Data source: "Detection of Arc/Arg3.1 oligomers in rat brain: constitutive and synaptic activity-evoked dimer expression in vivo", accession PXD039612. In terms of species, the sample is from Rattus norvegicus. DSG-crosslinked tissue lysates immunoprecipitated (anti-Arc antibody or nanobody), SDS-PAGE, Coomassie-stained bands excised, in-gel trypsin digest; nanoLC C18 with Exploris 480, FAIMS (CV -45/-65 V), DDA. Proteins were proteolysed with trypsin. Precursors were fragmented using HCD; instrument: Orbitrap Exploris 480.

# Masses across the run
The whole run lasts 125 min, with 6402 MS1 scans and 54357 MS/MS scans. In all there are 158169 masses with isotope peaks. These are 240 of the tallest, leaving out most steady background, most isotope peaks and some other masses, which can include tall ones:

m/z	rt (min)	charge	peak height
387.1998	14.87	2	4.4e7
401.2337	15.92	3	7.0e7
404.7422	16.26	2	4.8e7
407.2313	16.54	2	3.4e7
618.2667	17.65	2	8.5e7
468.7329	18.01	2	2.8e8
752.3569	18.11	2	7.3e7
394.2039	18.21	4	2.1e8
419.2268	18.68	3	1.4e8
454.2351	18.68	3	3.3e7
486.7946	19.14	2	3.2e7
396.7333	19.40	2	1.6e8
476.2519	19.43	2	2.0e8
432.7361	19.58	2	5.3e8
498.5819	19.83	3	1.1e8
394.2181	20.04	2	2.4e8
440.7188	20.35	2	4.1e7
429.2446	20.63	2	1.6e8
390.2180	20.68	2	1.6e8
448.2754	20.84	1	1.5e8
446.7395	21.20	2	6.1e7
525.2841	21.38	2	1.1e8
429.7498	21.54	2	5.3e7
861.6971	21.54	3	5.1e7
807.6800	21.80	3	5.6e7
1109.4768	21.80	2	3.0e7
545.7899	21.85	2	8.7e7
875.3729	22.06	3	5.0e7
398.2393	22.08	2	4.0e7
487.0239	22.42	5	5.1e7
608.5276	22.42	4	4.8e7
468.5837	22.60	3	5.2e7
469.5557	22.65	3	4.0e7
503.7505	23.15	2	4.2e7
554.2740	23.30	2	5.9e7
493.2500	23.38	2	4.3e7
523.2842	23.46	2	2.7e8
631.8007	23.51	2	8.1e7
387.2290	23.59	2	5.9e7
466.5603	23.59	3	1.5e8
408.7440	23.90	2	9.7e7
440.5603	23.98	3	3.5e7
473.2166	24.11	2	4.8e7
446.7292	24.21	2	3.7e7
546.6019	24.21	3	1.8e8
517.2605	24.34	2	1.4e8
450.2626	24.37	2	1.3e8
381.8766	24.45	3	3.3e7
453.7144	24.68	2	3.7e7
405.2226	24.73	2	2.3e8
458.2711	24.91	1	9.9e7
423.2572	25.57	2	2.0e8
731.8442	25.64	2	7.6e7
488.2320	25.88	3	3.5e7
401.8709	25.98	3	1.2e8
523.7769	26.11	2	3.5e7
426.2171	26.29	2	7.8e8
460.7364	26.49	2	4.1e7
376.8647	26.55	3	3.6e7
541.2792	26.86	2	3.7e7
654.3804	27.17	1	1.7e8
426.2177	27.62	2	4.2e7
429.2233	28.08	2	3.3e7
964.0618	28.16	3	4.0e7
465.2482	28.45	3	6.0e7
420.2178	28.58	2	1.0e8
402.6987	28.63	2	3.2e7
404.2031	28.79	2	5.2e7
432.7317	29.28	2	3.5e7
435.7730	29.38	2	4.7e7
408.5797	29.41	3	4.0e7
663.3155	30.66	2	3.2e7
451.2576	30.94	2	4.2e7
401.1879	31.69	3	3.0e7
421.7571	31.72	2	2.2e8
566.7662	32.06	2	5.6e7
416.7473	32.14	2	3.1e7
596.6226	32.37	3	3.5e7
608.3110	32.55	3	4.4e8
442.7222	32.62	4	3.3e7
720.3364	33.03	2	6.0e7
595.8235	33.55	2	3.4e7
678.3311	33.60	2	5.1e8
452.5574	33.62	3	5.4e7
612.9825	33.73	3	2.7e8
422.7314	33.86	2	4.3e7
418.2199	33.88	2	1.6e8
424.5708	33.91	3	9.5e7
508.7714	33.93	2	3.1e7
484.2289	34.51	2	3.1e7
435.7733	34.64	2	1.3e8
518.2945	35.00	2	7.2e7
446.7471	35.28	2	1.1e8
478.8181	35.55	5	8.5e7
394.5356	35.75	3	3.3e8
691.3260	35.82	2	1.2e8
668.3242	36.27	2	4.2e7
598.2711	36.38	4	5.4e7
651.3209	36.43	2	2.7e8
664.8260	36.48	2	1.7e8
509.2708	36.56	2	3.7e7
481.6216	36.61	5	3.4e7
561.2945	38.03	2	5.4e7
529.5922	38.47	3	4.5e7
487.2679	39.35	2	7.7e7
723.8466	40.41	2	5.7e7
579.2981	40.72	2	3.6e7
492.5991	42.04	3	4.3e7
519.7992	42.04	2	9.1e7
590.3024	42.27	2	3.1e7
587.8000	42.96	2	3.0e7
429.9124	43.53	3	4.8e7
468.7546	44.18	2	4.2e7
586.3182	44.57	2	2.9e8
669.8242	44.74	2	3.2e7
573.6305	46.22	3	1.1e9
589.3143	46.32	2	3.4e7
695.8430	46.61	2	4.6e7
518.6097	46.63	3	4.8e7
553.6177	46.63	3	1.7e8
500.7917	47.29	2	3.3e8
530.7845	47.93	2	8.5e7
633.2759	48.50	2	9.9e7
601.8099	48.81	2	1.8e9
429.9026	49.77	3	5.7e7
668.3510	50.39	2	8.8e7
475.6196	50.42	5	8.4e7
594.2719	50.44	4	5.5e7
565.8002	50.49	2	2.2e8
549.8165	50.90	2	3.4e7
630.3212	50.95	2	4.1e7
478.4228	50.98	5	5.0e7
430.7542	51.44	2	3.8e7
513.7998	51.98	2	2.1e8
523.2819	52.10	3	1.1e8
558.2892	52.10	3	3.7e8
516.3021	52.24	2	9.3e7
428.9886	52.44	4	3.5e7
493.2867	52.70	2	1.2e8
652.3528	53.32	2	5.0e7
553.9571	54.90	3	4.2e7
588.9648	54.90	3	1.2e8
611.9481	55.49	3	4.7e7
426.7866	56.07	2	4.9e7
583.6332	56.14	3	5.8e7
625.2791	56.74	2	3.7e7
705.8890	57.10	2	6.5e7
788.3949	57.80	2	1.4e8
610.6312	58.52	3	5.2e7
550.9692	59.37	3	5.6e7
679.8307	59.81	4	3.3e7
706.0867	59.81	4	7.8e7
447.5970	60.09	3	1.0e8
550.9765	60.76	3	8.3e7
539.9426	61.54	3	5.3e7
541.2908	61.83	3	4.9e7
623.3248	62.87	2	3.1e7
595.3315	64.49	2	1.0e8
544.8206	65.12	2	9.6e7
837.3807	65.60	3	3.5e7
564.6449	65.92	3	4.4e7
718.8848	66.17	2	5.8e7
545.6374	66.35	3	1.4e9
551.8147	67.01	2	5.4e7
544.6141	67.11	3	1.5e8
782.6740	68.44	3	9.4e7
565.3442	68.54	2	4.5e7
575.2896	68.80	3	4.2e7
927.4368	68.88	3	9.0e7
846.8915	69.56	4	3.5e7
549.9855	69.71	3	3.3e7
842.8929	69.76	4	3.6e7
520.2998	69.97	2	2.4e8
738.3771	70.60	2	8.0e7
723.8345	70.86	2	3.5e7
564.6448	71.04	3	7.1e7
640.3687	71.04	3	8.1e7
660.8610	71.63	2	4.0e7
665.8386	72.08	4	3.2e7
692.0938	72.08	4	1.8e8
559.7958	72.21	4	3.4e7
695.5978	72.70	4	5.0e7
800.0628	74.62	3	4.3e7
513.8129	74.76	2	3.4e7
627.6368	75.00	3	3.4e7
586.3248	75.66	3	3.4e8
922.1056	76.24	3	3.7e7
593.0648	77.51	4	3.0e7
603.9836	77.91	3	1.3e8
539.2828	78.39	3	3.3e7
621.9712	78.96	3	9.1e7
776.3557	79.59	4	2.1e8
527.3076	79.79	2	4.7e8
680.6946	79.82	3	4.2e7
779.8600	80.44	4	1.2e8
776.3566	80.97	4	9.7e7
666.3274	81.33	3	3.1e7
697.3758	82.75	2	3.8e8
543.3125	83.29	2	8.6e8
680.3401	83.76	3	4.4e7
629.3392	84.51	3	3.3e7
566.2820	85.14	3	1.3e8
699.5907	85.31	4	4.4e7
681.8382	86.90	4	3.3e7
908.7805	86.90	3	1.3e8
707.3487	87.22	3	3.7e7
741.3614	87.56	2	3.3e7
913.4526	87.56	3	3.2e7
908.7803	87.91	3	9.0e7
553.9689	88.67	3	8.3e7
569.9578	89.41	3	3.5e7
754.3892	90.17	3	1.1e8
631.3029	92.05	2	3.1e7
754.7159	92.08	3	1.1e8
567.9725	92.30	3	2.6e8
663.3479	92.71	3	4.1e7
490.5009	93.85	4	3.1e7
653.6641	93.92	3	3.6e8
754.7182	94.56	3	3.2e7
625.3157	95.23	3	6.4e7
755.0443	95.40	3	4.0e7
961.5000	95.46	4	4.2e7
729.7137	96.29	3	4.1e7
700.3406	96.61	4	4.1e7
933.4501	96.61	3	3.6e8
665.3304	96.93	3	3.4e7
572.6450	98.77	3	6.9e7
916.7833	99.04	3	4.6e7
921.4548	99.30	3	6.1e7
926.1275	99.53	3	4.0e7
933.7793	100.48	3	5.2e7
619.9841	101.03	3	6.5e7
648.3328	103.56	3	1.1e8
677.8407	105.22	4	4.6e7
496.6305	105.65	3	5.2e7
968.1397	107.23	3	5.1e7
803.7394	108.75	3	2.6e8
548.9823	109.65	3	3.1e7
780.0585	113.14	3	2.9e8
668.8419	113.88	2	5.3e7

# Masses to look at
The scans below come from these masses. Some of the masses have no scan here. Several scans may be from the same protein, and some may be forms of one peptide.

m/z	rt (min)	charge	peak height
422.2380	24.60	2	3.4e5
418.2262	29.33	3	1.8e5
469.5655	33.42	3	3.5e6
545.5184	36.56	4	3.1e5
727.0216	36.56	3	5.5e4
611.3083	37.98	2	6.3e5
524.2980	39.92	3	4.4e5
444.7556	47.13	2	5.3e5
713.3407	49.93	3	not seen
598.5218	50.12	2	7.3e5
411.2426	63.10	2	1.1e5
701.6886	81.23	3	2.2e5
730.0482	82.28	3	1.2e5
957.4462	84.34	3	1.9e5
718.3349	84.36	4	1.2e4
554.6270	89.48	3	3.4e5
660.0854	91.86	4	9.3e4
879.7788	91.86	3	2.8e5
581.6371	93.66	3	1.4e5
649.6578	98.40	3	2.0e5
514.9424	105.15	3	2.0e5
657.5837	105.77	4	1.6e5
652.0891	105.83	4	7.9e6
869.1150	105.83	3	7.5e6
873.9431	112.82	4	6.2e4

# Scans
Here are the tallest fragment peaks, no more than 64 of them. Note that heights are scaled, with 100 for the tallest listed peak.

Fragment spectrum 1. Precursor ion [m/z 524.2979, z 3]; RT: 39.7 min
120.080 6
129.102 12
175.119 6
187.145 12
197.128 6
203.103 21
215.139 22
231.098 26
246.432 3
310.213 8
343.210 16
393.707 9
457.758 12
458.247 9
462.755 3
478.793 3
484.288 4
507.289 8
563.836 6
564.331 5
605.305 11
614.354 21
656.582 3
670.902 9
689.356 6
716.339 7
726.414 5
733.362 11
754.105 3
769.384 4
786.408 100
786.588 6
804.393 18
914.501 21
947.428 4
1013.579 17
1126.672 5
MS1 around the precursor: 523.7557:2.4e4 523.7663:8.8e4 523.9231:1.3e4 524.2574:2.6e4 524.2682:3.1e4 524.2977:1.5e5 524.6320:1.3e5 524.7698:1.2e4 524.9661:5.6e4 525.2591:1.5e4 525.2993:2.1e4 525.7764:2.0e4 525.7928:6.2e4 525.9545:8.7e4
Suggested sequence: TEITIVKPQESGLR, 0.99
Protein: Septin-9 (Septin9, Q9QZR6)
Ions assigned:
175.119  y1
689.356  y6
786.408  y7
393.707  y7++
914.501  y8
457.758  y8++
1013.579  y9
507.289  y9++
1126.672  y10
563.836  y10++
614.354  y11++
670.902  y12++
231.098  b2
769.384  y7-NH3
726.414  y13-H2O++
203.103  a2
187.145  IT-CO internal
197.128  IT-H2O internal
215.139  IT internal

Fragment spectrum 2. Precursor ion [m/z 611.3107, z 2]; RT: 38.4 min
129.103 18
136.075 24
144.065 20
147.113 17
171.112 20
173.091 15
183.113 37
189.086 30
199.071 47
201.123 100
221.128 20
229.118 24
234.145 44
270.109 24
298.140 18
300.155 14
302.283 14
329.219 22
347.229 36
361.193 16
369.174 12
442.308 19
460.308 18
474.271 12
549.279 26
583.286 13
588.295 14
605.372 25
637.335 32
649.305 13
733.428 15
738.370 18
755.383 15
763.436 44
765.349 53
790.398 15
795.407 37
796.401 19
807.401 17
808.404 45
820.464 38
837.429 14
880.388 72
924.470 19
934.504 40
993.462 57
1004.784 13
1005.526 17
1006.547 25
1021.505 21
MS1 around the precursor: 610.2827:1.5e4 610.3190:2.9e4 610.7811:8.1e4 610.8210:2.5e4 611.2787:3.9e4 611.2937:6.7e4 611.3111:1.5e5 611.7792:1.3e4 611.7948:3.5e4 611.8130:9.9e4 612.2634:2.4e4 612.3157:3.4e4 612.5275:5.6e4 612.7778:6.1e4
Suggested sequence: DTANSC(+57.02)LIISK, 0.99
Protein: E3 ubiquitin-protein ligase TRIM21 (Trim21, D4ACF2)
Ions assigned:
147.113  y1
234.145  y2
347.229  y3
733.428  y6
820.464  y7
934.504  y8
129.103  y1-H2O
329.219  y3-H2O
199.071  b2-H2O
270.109  b3-H2O
189.086  a2

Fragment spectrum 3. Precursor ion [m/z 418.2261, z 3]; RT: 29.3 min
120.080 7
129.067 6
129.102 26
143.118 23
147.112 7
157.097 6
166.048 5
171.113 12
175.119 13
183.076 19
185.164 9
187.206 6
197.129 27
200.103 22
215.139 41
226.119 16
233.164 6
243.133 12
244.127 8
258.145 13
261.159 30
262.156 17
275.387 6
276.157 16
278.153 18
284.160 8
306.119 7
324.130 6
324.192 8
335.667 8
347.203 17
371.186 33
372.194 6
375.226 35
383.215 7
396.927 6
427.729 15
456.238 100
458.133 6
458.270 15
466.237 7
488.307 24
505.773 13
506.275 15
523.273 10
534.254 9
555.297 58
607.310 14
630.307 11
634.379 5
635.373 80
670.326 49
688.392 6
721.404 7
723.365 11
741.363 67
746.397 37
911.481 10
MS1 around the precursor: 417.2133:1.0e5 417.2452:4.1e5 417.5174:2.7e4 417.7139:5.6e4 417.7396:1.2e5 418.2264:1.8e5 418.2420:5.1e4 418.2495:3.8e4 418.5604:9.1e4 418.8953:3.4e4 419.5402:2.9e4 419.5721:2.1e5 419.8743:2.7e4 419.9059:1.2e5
Suggested sequence: ELVGLADHAATR, 0.99
Protein: Transmembrane protein 151A (Tmem151a, M0RAG0)
Ions assigned:
175.119  y1
347.203  y3
555.297  y5
278.153  y5++
670.326  y6
335.667  y6++
741.363  y7
371.186  y7++
427.729  y8++
456.238  y9++
505.773  y10++
243.133  b2
324.192  b3-H2O
215.139  a2
129.102  VG-CO internal
143.118  GL-CO internal
157.097  VG internal
171.113  GL internal
226.119  AAT-H2O internal
244.127  AAT internal
324.130  ADH internal
506.275  y10++ isotope

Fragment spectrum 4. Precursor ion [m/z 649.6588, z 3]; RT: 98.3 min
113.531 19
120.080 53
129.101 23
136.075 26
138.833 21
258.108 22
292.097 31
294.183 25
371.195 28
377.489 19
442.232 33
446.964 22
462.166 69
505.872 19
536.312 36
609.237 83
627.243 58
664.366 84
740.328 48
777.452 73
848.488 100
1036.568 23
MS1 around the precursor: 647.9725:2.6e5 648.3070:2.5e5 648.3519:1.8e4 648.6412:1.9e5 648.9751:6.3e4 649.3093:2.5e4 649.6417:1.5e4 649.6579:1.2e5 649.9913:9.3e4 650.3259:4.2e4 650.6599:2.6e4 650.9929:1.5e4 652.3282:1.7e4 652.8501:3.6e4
Suggested sequence: (+57.02)-M(+15.99)SSTFIGNSTAIQELFK, 0.75
Protein: Tubulin beta-3 chain (Tubb3, Q4QRB4), if the peptide is right
Ions assigned:
294.183  y2
536.312  y4
664.366  y5
777.452  y6
848.488  y7
1036.568  y9
292.097  b2
627.243  b5
740.328  b6
129.101  y1-H2O
462.166  b4-H2O
609.237  b5-H2O
258.108  QE internal
371.195  IQE internal
442.232  AIQE internal
120.080  imm. F

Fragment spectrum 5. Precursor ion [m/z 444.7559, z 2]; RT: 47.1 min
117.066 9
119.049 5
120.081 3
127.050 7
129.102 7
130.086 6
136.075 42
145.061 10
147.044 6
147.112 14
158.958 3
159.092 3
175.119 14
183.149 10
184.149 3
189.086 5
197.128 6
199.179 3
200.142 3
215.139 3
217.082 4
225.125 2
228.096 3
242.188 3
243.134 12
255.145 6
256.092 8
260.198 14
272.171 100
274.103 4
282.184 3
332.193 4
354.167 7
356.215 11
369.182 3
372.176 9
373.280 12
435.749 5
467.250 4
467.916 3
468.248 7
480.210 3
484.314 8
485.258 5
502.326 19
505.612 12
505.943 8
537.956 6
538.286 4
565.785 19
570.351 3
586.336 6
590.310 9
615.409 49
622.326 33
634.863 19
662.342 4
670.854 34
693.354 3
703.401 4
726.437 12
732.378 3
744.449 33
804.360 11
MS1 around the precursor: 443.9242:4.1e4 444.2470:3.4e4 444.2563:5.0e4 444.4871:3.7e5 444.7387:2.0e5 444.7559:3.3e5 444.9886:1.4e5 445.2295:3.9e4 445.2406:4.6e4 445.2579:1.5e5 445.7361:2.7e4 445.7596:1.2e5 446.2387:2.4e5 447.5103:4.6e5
Suggested sequence: GSELELLK, 0.99
Protein: E3 ubiquitin-protein ligase TRIM21 (Trim21, D4ACF2)
Ions assigned:
147.112  y1
260.198  y2
373.280  y3
502.326  y4
615.409  y5
744.449  y6
145.061  b2
274.103  b3
129.102  y1-H2O
130.086  y1-NH3
242.188  y2-H2O
484.314  y4-H2O
726.437  y6-H2O
127.050  b2-H2O
256.092  b3-H2O
369.182  b4-H2O
117.066  a2
435.749  prec-H2O++
354.167  ELE-H2O internal
356.215  LEL internal
372.176  ELE internal
485.258  ELEL internal

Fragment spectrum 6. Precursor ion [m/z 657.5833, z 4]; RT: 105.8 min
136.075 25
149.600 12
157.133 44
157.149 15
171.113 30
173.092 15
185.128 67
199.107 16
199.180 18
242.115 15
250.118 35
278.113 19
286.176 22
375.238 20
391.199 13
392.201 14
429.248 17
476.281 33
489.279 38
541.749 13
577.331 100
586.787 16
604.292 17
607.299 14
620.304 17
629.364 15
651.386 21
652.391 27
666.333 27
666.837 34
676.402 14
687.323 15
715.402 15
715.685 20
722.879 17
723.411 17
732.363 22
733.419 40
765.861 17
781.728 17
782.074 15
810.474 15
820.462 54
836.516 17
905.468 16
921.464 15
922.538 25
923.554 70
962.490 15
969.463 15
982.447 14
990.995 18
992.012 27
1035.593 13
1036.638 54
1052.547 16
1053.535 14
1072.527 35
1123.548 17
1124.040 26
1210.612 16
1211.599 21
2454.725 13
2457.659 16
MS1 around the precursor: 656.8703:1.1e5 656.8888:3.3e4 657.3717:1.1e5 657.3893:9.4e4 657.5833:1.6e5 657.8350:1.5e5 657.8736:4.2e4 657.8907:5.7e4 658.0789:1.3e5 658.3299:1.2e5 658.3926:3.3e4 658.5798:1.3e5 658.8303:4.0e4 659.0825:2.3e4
Suggested sequence: no peptide assigned

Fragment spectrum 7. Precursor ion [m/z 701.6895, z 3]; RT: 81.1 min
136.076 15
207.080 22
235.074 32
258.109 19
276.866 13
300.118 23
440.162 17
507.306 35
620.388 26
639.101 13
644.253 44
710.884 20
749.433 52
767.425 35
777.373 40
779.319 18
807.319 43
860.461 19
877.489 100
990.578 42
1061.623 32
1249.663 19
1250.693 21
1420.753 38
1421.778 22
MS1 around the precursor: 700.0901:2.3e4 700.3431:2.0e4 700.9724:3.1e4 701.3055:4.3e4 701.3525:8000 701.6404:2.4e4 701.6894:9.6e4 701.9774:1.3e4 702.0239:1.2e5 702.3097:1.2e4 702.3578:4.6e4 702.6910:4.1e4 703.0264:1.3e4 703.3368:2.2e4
Suggested sequence: M(+15.99)SSTFIGNSTAIQELFK(+57.02)R, 0.70
Protein: Tubulin beta-3 chain (Tubb3, Q4QRB4), if the peptide is right
Ions assigned:
507.306  y3
620.388  y4
749.433  y5
877.489  y6
990.578  y7
1061.623  y8
1420.753  y12
710.884  y12++
767.425  y13++
235.074  b2
860.461  y6-NH3
258.109  b3-CH4SO
207.080  a2

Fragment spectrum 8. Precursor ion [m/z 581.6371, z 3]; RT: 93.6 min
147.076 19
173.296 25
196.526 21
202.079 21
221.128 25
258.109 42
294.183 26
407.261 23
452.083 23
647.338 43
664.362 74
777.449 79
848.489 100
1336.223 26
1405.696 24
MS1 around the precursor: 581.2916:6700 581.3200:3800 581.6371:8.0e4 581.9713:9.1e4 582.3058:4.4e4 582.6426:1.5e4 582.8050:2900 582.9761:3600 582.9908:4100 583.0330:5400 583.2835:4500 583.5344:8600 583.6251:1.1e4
Suggested sequence: SSTFIGNSTAIQELFK, 0.90
Protein: Tubulin beta-3 chain (Tubb3, Q4QRB4)
Ions assigned:
294.183  y2
407.261  y3
664.362  y5
777.449  y6
848.489  y7
647.338  y5-NH3
258.109  b3-H2O
147.076  a2

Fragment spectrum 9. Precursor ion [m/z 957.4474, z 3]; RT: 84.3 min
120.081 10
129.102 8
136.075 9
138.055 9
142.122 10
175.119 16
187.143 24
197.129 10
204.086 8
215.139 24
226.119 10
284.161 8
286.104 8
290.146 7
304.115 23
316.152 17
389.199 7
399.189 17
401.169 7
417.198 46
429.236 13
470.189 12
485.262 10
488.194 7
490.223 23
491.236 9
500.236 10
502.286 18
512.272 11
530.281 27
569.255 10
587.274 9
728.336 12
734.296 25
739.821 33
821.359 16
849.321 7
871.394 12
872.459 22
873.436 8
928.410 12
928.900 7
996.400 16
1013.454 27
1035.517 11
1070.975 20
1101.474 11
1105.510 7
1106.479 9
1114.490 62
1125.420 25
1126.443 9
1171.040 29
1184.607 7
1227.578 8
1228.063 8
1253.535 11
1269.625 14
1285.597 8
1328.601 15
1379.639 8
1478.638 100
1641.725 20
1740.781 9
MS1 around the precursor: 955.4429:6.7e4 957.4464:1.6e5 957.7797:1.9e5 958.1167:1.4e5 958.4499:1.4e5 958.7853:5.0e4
Suggested sequence: ITSDLLSN(+0.98)GIDVYPQKEFDEDAEDR, 0.98
Protein: a variant or close relative of Septin-9 (Septin9, Q9QZR6)
Ions assigned:
175.119  y1
290.146  y2
490.223  y4
734.296  y6
849.321  y7
996.400  y8
1125.420  y9
1253.535  y10
1478.638  y12
739.821  y12++
1641.725  y13
821.359  y13++
1740.781  y14
928.410  y15++
1013.454  y17++
1070.975  y18++
1114.490  y19++
1171.040  y20++
1227.578  y21++
1328.601  y23++
215.139  b2
417.198  b4
530.281  b5
873.436  b16++
197.129  b2-H2O
284.161  b3-H2O
399.189  b4-H2O
512.272  b5-H2O
187.143  a2
502.286  a5
226.119  PQ internal
286.104  TSD-H2O internal
304.115  TSD internal
316.152  SDL internal
401.169  N(+0.98)GID internal
429.236  SDLL internal
120.081  imm. F
136.075  imm. Y

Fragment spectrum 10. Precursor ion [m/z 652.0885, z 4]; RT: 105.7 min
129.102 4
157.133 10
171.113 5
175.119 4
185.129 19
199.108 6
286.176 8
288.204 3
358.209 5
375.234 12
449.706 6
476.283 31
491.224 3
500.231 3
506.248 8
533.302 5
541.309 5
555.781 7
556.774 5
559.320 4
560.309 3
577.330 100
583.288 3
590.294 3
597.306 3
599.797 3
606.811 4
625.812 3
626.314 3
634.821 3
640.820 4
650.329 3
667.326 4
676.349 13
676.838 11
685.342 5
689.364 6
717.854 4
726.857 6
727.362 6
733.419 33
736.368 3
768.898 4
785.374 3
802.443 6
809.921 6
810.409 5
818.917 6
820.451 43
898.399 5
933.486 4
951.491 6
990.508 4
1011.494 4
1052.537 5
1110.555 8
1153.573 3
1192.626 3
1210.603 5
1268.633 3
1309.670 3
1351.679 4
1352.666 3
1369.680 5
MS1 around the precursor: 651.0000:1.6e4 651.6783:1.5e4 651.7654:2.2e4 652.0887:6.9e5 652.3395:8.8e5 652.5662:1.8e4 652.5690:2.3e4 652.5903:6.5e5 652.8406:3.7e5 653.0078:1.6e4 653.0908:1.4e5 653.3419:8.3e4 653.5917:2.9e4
Suggested sequence: LATPTYGDLNHLVSATMSGVTTSLR, 0.99
Protein: Tubulin beta-3 chain (Tubb3, Q4QRB4)
Ions assigned:
175.119  y1
288.204  y2
375.234  y3
476.283  y4
577.330  y5
733.419  y7
820.451  y8
951.491  y9
1052.537  y10
1210.603  y12
1309.670  y13
185.129  b2
286.176  b3
358.209  y3-NH3
559.320  y5-H2O
560.309  y5-NH3
802.443  y8-H2O
933.486  y9-H2O
583.288  b11-H2O++
689.364  b13-H2O++
818.917  b16-H2O++
157.133  a2
171.113  TP-CO internal
199.108  TP internal

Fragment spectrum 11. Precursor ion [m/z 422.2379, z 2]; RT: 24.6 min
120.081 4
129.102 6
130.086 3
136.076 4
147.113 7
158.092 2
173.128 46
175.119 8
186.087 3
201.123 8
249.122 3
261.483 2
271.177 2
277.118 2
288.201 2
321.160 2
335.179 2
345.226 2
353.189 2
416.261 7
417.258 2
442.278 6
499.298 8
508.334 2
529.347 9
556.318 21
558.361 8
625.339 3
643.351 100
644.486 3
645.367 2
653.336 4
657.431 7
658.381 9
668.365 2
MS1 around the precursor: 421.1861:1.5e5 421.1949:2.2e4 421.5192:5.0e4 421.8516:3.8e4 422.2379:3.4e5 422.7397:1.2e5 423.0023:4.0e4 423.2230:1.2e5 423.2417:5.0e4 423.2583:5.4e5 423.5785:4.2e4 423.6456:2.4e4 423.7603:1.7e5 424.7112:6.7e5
Suggested sequence: SLSGGPLGR, 0.98
Protein: Transmembrane protein 151A (Tmem151a, M0RAG0)
Ions assigned:
175.119  y1
345.226  y3
442.278  y4
499.298  y5
556.318  y6
643.351  y7
201.123  b2
158.092  y1-NH3
625.339  y7-H2O
173.128  a2

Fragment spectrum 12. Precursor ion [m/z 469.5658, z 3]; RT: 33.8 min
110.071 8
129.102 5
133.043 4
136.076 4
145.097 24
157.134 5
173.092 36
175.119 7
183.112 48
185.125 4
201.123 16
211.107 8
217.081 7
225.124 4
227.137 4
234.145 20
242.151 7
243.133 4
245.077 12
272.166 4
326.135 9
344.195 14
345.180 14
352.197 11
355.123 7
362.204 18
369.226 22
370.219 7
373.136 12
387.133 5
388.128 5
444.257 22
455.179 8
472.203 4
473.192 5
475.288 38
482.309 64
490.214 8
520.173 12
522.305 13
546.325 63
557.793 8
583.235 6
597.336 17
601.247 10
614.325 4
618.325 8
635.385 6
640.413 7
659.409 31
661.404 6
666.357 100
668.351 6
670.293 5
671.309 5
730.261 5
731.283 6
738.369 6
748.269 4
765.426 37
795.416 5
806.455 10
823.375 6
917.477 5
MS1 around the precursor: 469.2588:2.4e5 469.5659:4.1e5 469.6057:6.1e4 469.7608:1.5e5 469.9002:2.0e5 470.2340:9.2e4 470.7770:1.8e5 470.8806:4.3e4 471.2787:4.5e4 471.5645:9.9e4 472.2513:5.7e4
Suggested sequence: EVDEQM(+15.99)LAIQSK, 0.99
Protein: Tubulin beta-3 chain (Tubb3, Q4QRB4)
Ions assigned:
234.145  y2
362.204  y3
475.288  y4
546.325  y5
659.409  y6
473.192  b4
601.247  b5
129.102  y1-H2O
344.195  y3-H2O
345.180  y3-NH3
173.092  y3-NH3++
917.477  y8-NH3
211.107  b2-H2O
326.135  b3-H2O
455.179  b4-H2O
583.235  b5-H2O
201.123  a2
355.123  DEQ-H2O internal
373.136  DEQ internal
472.203  VDEQ internal
520.173  DEQM(+15.99) internal

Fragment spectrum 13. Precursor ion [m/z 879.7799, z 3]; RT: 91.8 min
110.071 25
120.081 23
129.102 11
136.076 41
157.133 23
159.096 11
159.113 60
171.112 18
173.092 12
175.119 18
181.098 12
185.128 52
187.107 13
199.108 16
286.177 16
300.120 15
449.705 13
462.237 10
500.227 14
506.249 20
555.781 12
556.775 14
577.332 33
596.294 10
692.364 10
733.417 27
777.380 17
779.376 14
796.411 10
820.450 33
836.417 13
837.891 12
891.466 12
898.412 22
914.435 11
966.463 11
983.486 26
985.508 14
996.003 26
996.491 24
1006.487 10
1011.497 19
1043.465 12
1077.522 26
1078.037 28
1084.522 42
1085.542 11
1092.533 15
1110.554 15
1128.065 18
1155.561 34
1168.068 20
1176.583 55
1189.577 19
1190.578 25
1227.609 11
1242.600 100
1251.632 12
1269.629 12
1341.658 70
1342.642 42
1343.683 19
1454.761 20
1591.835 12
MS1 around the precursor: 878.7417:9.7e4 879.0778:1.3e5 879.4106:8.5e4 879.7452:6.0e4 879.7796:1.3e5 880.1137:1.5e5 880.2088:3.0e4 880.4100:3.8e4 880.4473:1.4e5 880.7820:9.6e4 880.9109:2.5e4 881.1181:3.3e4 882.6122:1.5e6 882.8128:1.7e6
Compared with scan 10, this peptide measures about 31.99 Da heavier. The peaks in common include scan 10's b2, b3, y1, y5, y7 and y8. Moved by the same mass: scan 10's y9 to 983.486, y10 to 1084.522, y12 to 1242.600, y13 to 1341.658.
Suggested sequence: LATPTYGDLNHLVSATM(+31.99)SGVTTSLR, 0.90
Protein: Tubulin beta-3 chain (Tubb3, Q4QRB4)
Ions assigned:
175.119  y1
577.332  y5
733.417  y7
820.450  y8
983.486  y9
1084.522  y10
1155.561  y11
1242.600  y12
1341.658  y13
1454.761  y14
1591.835  y15
796.411  y15++
996.003  y19++
1077.522  y20++
1128.065  y21++
1176.583  y22++
185.128  b2
286.177  b3
966.463  y9-NH3
1168.068  y22-NH3++
157.133  a2
159.113  VS-CO internal
171.112  TP-CO internal
173.092  AT internal
181.098  TP-H2O internal
187.107  VS internal
199.108  TP internal
110.071  imm. H
136.076  imm. Y

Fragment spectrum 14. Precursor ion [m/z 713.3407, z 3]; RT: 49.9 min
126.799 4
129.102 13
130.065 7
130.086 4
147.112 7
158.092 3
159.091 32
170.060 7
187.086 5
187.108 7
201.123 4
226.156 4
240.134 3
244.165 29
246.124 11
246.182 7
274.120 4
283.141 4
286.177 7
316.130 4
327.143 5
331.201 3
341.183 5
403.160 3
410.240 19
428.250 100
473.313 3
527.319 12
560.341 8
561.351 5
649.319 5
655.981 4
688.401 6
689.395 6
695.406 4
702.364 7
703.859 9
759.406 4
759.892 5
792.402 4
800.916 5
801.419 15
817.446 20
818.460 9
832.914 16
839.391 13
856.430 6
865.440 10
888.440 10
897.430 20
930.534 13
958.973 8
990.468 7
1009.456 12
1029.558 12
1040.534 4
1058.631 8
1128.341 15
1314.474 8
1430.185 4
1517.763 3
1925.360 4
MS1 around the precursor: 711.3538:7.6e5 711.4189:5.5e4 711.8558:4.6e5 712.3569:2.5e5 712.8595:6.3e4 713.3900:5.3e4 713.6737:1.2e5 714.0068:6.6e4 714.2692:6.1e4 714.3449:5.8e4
Suggested sequence: ASWEM(+15.99)NSEEKLEQSNIVK, 0.99
Protein: Peptidyl-prolyl cis-trans isomerase FKBP4 (Fkbp4, Q9QVC8)
Ions assigned:
147.112  y1
246.182  y2
473.313  y4
560.341  y5
688.401  y6
817.446  y7
930.534  y8
1058.631  y9
702.364  y12++
1517.763  y13
759.406  y13++
832.914  y14++
897.430  y15++
990.468  y16++
129.102  y1-H2O
130.086  y1-NH3
800.916  y14-CH4SO++
865.440  y15-CH4SO++
888.440  y15-H2O++
327.143  b3-H2O
403.160  SWE internal
159.091  imm. W

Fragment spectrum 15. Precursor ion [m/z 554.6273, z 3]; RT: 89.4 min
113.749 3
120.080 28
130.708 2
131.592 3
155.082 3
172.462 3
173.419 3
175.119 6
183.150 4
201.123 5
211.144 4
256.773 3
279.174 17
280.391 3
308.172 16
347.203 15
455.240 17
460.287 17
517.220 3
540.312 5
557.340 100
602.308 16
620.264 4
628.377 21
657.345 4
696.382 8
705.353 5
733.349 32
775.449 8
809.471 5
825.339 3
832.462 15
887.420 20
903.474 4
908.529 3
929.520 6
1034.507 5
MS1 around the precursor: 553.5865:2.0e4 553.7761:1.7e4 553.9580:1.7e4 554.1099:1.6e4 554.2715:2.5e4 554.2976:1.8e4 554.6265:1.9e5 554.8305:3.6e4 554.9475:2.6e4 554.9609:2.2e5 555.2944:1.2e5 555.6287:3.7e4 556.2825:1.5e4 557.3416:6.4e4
Suggested sequence: (+57.02)-LHFFMPGFAPLTAR, 0.60; LH(+57.02)FFMPGFAPLTAR, 0.10
The fragments leave the site open.
Protein: Tubulin beta-3 chain (Tubb3, Q4QRB4), if the peptide is right
Ions assigned, taking the likeliest candidate:
175.119  y1
347.203  y3
460.287  y4
557.340  y5
279.174  y5++
628.377  y6
775.449  y7
832.462  y8
929.520  y9
308.172  b2
455.240  b3
602.308  b4
733.349  b5
887.420  b7
540.312  y5-NH3
705.353  a5
155.082  PG internal
183.150  PL-CO internal
211.144  PL internal
120.080  imm. F

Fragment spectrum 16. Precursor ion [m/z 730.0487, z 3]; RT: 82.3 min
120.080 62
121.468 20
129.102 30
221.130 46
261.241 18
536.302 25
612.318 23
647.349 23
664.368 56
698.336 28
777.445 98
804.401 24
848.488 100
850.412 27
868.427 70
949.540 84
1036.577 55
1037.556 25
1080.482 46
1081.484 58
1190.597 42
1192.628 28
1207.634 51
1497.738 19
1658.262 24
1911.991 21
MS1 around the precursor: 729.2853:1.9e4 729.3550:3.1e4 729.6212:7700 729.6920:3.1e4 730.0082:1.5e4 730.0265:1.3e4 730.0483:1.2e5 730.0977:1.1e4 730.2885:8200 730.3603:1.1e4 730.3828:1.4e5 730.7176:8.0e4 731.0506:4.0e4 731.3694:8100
Compared with scan 8, the neutral mass is about 445.23 Da heavier. Shared peaks include that scan's y5, y6 and y7.
Suggested sequence: GLKM(+15.99)SSTFIGNSTAIQELFK, 0.90
Protein: Tubulin beta-3 chain (Tubb3, Q4QRB4)
Ions assigned:
536.302  y4
664.368  y5
777.445  y6
848.488  y7
949.540  y8
1036.577  y9
1207.634  y11
868.427  b8
129.102  y1-H2O
647.349  y5-NH3
1190.597  y11-NH3
850.412  b8-H2O
120.080  imm. F

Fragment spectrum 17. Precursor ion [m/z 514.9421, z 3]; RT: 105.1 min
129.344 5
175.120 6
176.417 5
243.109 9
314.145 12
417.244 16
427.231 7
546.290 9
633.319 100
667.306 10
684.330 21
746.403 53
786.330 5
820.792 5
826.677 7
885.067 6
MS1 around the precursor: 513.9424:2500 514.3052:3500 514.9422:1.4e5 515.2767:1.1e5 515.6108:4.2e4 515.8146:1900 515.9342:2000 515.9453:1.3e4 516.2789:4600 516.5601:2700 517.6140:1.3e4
Suggested sequence: NQALQELISELER, 0.99
Protein: E3 ubiquitin-protein ligase TRIM21 (Trim21, D4ACF2)
Ions assigned:
175.120  y1
417.244  y3
546.290  y4
633.319  y5
746.403  y6
243.109  b2
314.145  b3
427.231  b4
684.330  b6
667.306  b6-NH3

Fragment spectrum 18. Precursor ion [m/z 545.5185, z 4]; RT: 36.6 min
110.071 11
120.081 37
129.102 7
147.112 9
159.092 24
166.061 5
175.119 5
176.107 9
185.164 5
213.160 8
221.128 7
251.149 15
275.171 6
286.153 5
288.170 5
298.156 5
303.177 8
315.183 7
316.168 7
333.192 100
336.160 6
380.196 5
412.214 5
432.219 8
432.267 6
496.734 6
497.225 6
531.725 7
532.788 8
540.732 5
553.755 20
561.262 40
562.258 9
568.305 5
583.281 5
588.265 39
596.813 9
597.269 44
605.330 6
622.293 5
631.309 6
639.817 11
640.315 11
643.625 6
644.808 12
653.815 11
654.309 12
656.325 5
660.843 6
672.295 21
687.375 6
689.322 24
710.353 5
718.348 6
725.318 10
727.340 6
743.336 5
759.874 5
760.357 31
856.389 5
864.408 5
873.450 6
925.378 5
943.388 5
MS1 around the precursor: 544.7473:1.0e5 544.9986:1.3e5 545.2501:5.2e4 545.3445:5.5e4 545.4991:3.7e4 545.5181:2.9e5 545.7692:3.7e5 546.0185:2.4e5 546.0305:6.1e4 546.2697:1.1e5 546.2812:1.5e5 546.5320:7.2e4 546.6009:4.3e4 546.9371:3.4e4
Suggested sequence: IHEEFAHQNSLLAQEEQR, 0.99
Protein: E3 ubiquitin-protein ligase TRIM21 (Trim21, D4ACF2)
Ions assigned:
175.119  y1
303.177  y2
432.219  y3
561.262  y4
689.322  y5
760.357  y6
873.450  y7
251.149  b2
380.196  b3
727.340  b6
864.408  b7
496.734  b8++
553.755  b9++
597.269  b10++
653.815  b11++
710.353  b12++
583.281  b15+++
286.153  y2-NH3
672.295  y5-NH3
336.160  y5-H2O++
743.336  y6-NH3
718.348  y12-NH3++
588.265  b10-H2O++
644.808  b11-H2O++
110.071  imm. H
120.081  imm. F

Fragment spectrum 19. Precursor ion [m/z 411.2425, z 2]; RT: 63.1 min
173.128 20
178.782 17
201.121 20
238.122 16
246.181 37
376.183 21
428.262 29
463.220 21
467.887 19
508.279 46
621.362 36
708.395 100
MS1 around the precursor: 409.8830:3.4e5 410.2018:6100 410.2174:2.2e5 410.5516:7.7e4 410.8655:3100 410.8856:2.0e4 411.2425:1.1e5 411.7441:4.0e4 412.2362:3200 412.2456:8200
Suggested sequence: LSIFDVK, 0.99
Protein: Small ribosomal subunit protein mS31 (Mrps31, B0BN56)
Ions assigned:
246.181  y2
508.279  y4
621.362  y5
708.395  y6
201.121  b2
173.128  a2
463.220  SIFD internal

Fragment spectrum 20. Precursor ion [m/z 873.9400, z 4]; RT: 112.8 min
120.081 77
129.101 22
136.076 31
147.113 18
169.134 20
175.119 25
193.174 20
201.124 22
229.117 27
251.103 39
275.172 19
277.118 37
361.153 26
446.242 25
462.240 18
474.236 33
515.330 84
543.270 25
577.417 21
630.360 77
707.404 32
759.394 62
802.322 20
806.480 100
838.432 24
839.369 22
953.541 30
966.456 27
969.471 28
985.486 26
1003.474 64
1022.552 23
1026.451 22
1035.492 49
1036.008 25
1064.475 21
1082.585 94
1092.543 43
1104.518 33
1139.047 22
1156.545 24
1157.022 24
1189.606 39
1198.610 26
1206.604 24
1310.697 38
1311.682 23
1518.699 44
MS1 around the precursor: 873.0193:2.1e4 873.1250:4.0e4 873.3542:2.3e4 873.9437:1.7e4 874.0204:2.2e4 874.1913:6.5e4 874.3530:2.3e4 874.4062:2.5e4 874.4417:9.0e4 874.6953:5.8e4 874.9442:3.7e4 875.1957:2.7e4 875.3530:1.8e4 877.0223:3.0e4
Suggested sequence: IPPNATLVFEVELFEFKGEDLTEDEDGGIIR, 0.90
Protein: Peptidyl-prolyl cis-trans isomerase FKBP4 (Fkbp4, Q9QVC8)
Ions assigned:
175.119  y1
515.330  y5
630.360  y6
759.394  y7
1003.474  y9
1104.518  y10
1518.699  y14
1035.492  y18++
1156.545  y20++
707.404  b7
806.480  b8
953.541  b9
1082.585  b10
1310.697  b12
201.124  EV-CO internal
229.117  EV internal
277.118  FE internal
120.081  imm. F

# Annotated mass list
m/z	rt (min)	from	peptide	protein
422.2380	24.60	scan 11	SLSGGPLGR	Tmem151a
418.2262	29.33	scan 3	ELVGLADHAATR	Tmem151a
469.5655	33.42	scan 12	EVDEQM(+15.99)LAIQSK	Tubb3
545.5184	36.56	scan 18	IHEEFAHQNSLLAQEEQR	Trim21
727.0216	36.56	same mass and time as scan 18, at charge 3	IHEEFAHQNSLLAQEEQR	Trim21
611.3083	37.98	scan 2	DTANSC(+57.02)LIISK	Trim21
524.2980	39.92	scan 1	TEITIVKPQESGLR	Septin9
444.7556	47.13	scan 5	GSELELLK	Trim21
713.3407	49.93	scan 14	ASWEM(+15.99)NSEEKLEQSNIVK	Fkbp4
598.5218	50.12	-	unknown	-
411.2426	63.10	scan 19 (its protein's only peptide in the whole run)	LSIFDVK	Mrps31 (rests on one peptide)
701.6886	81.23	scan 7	M(+15.99)SSTFIGNSTAIQELFK(+57.02)R (uncertain)	Tubb3, if the peptide is right
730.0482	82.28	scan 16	GLKM(+15.99)SSTFIGNSTAIQELFK	Tubb3
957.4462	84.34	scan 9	ITSDLLSN(+0.98)GIDVYPQKEFDEDAEDR	a variant or close relative of Septin9
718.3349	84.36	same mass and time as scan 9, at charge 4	ITSDLLSN(+0.98)GIDVYPQKEFDEDAEDR	a variant or close relative of Septin9
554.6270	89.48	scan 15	(+57.02)-LHFFMPGFAPLTAR (uncertain)	Tubb3, if the peptide is right
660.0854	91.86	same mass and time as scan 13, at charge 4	LATPTYGDLNHLVSATM(+31.99)SGVTTSLR	Tubb3
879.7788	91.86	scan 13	LATPTYGDLNHLVSATM(+31.99)SGVTTSLR	Tubb3
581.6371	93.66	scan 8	SSTFIGNSTAIQELFK	Tubb3
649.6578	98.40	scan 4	(+57.02)-M(+15.99)SSTFIGNSTAIQELFK (uncertain)	Tubb3, if the peptide is right
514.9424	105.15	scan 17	NQALQELISELER	Trim21
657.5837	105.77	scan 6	unknown	-
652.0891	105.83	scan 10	LATPTYGDLNHLVSATMSGVTTSLR	Tubb3
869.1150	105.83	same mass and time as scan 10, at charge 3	LATPTYGDLNHLVSATMSGVTTSLR	Tubb3
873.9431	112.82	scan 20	IPPNATLVFEVELFEFKGEDLTEDEDGGIIR	Fkbp4

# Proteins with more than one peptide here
- Scans 1 and 9: 2 peptides of Septin-9 (Septin9, Q9QZR6) or of its close relatives.
- Scans 2, 5, 17 and 18: 4 peptides of E3 ubiquitin-protein ligase TRIM21 (Trim21, D4ACF2). These scans cover residues 191-208, 235-247, 251-258 and 307-317 of its 480 residues.
- Scans 3 and 11: 2 peptides of Transmembrane protein 151A (Tmem151a, M0RAG0). These scans cover residues 432-443 and 647-655 of its 694 residues.
- Scans 8, 10, 12, 13 and 16: 4 peptides of Tubulin beta-3 chain (Tubb3, Q4QRB4). These scans cover residues 217-241, 325-336 and 360-379 of its 450 residues. Scans 4, 7 and 15 may belong here too.
- Scans 14 and 20: 2 peptides of Peptidyl-prolyl cis-trans isomerase FKBP4 (Fkbp4, Q9QVC8). These scans cover residues 122-152 and 257-274 of its 458 residues.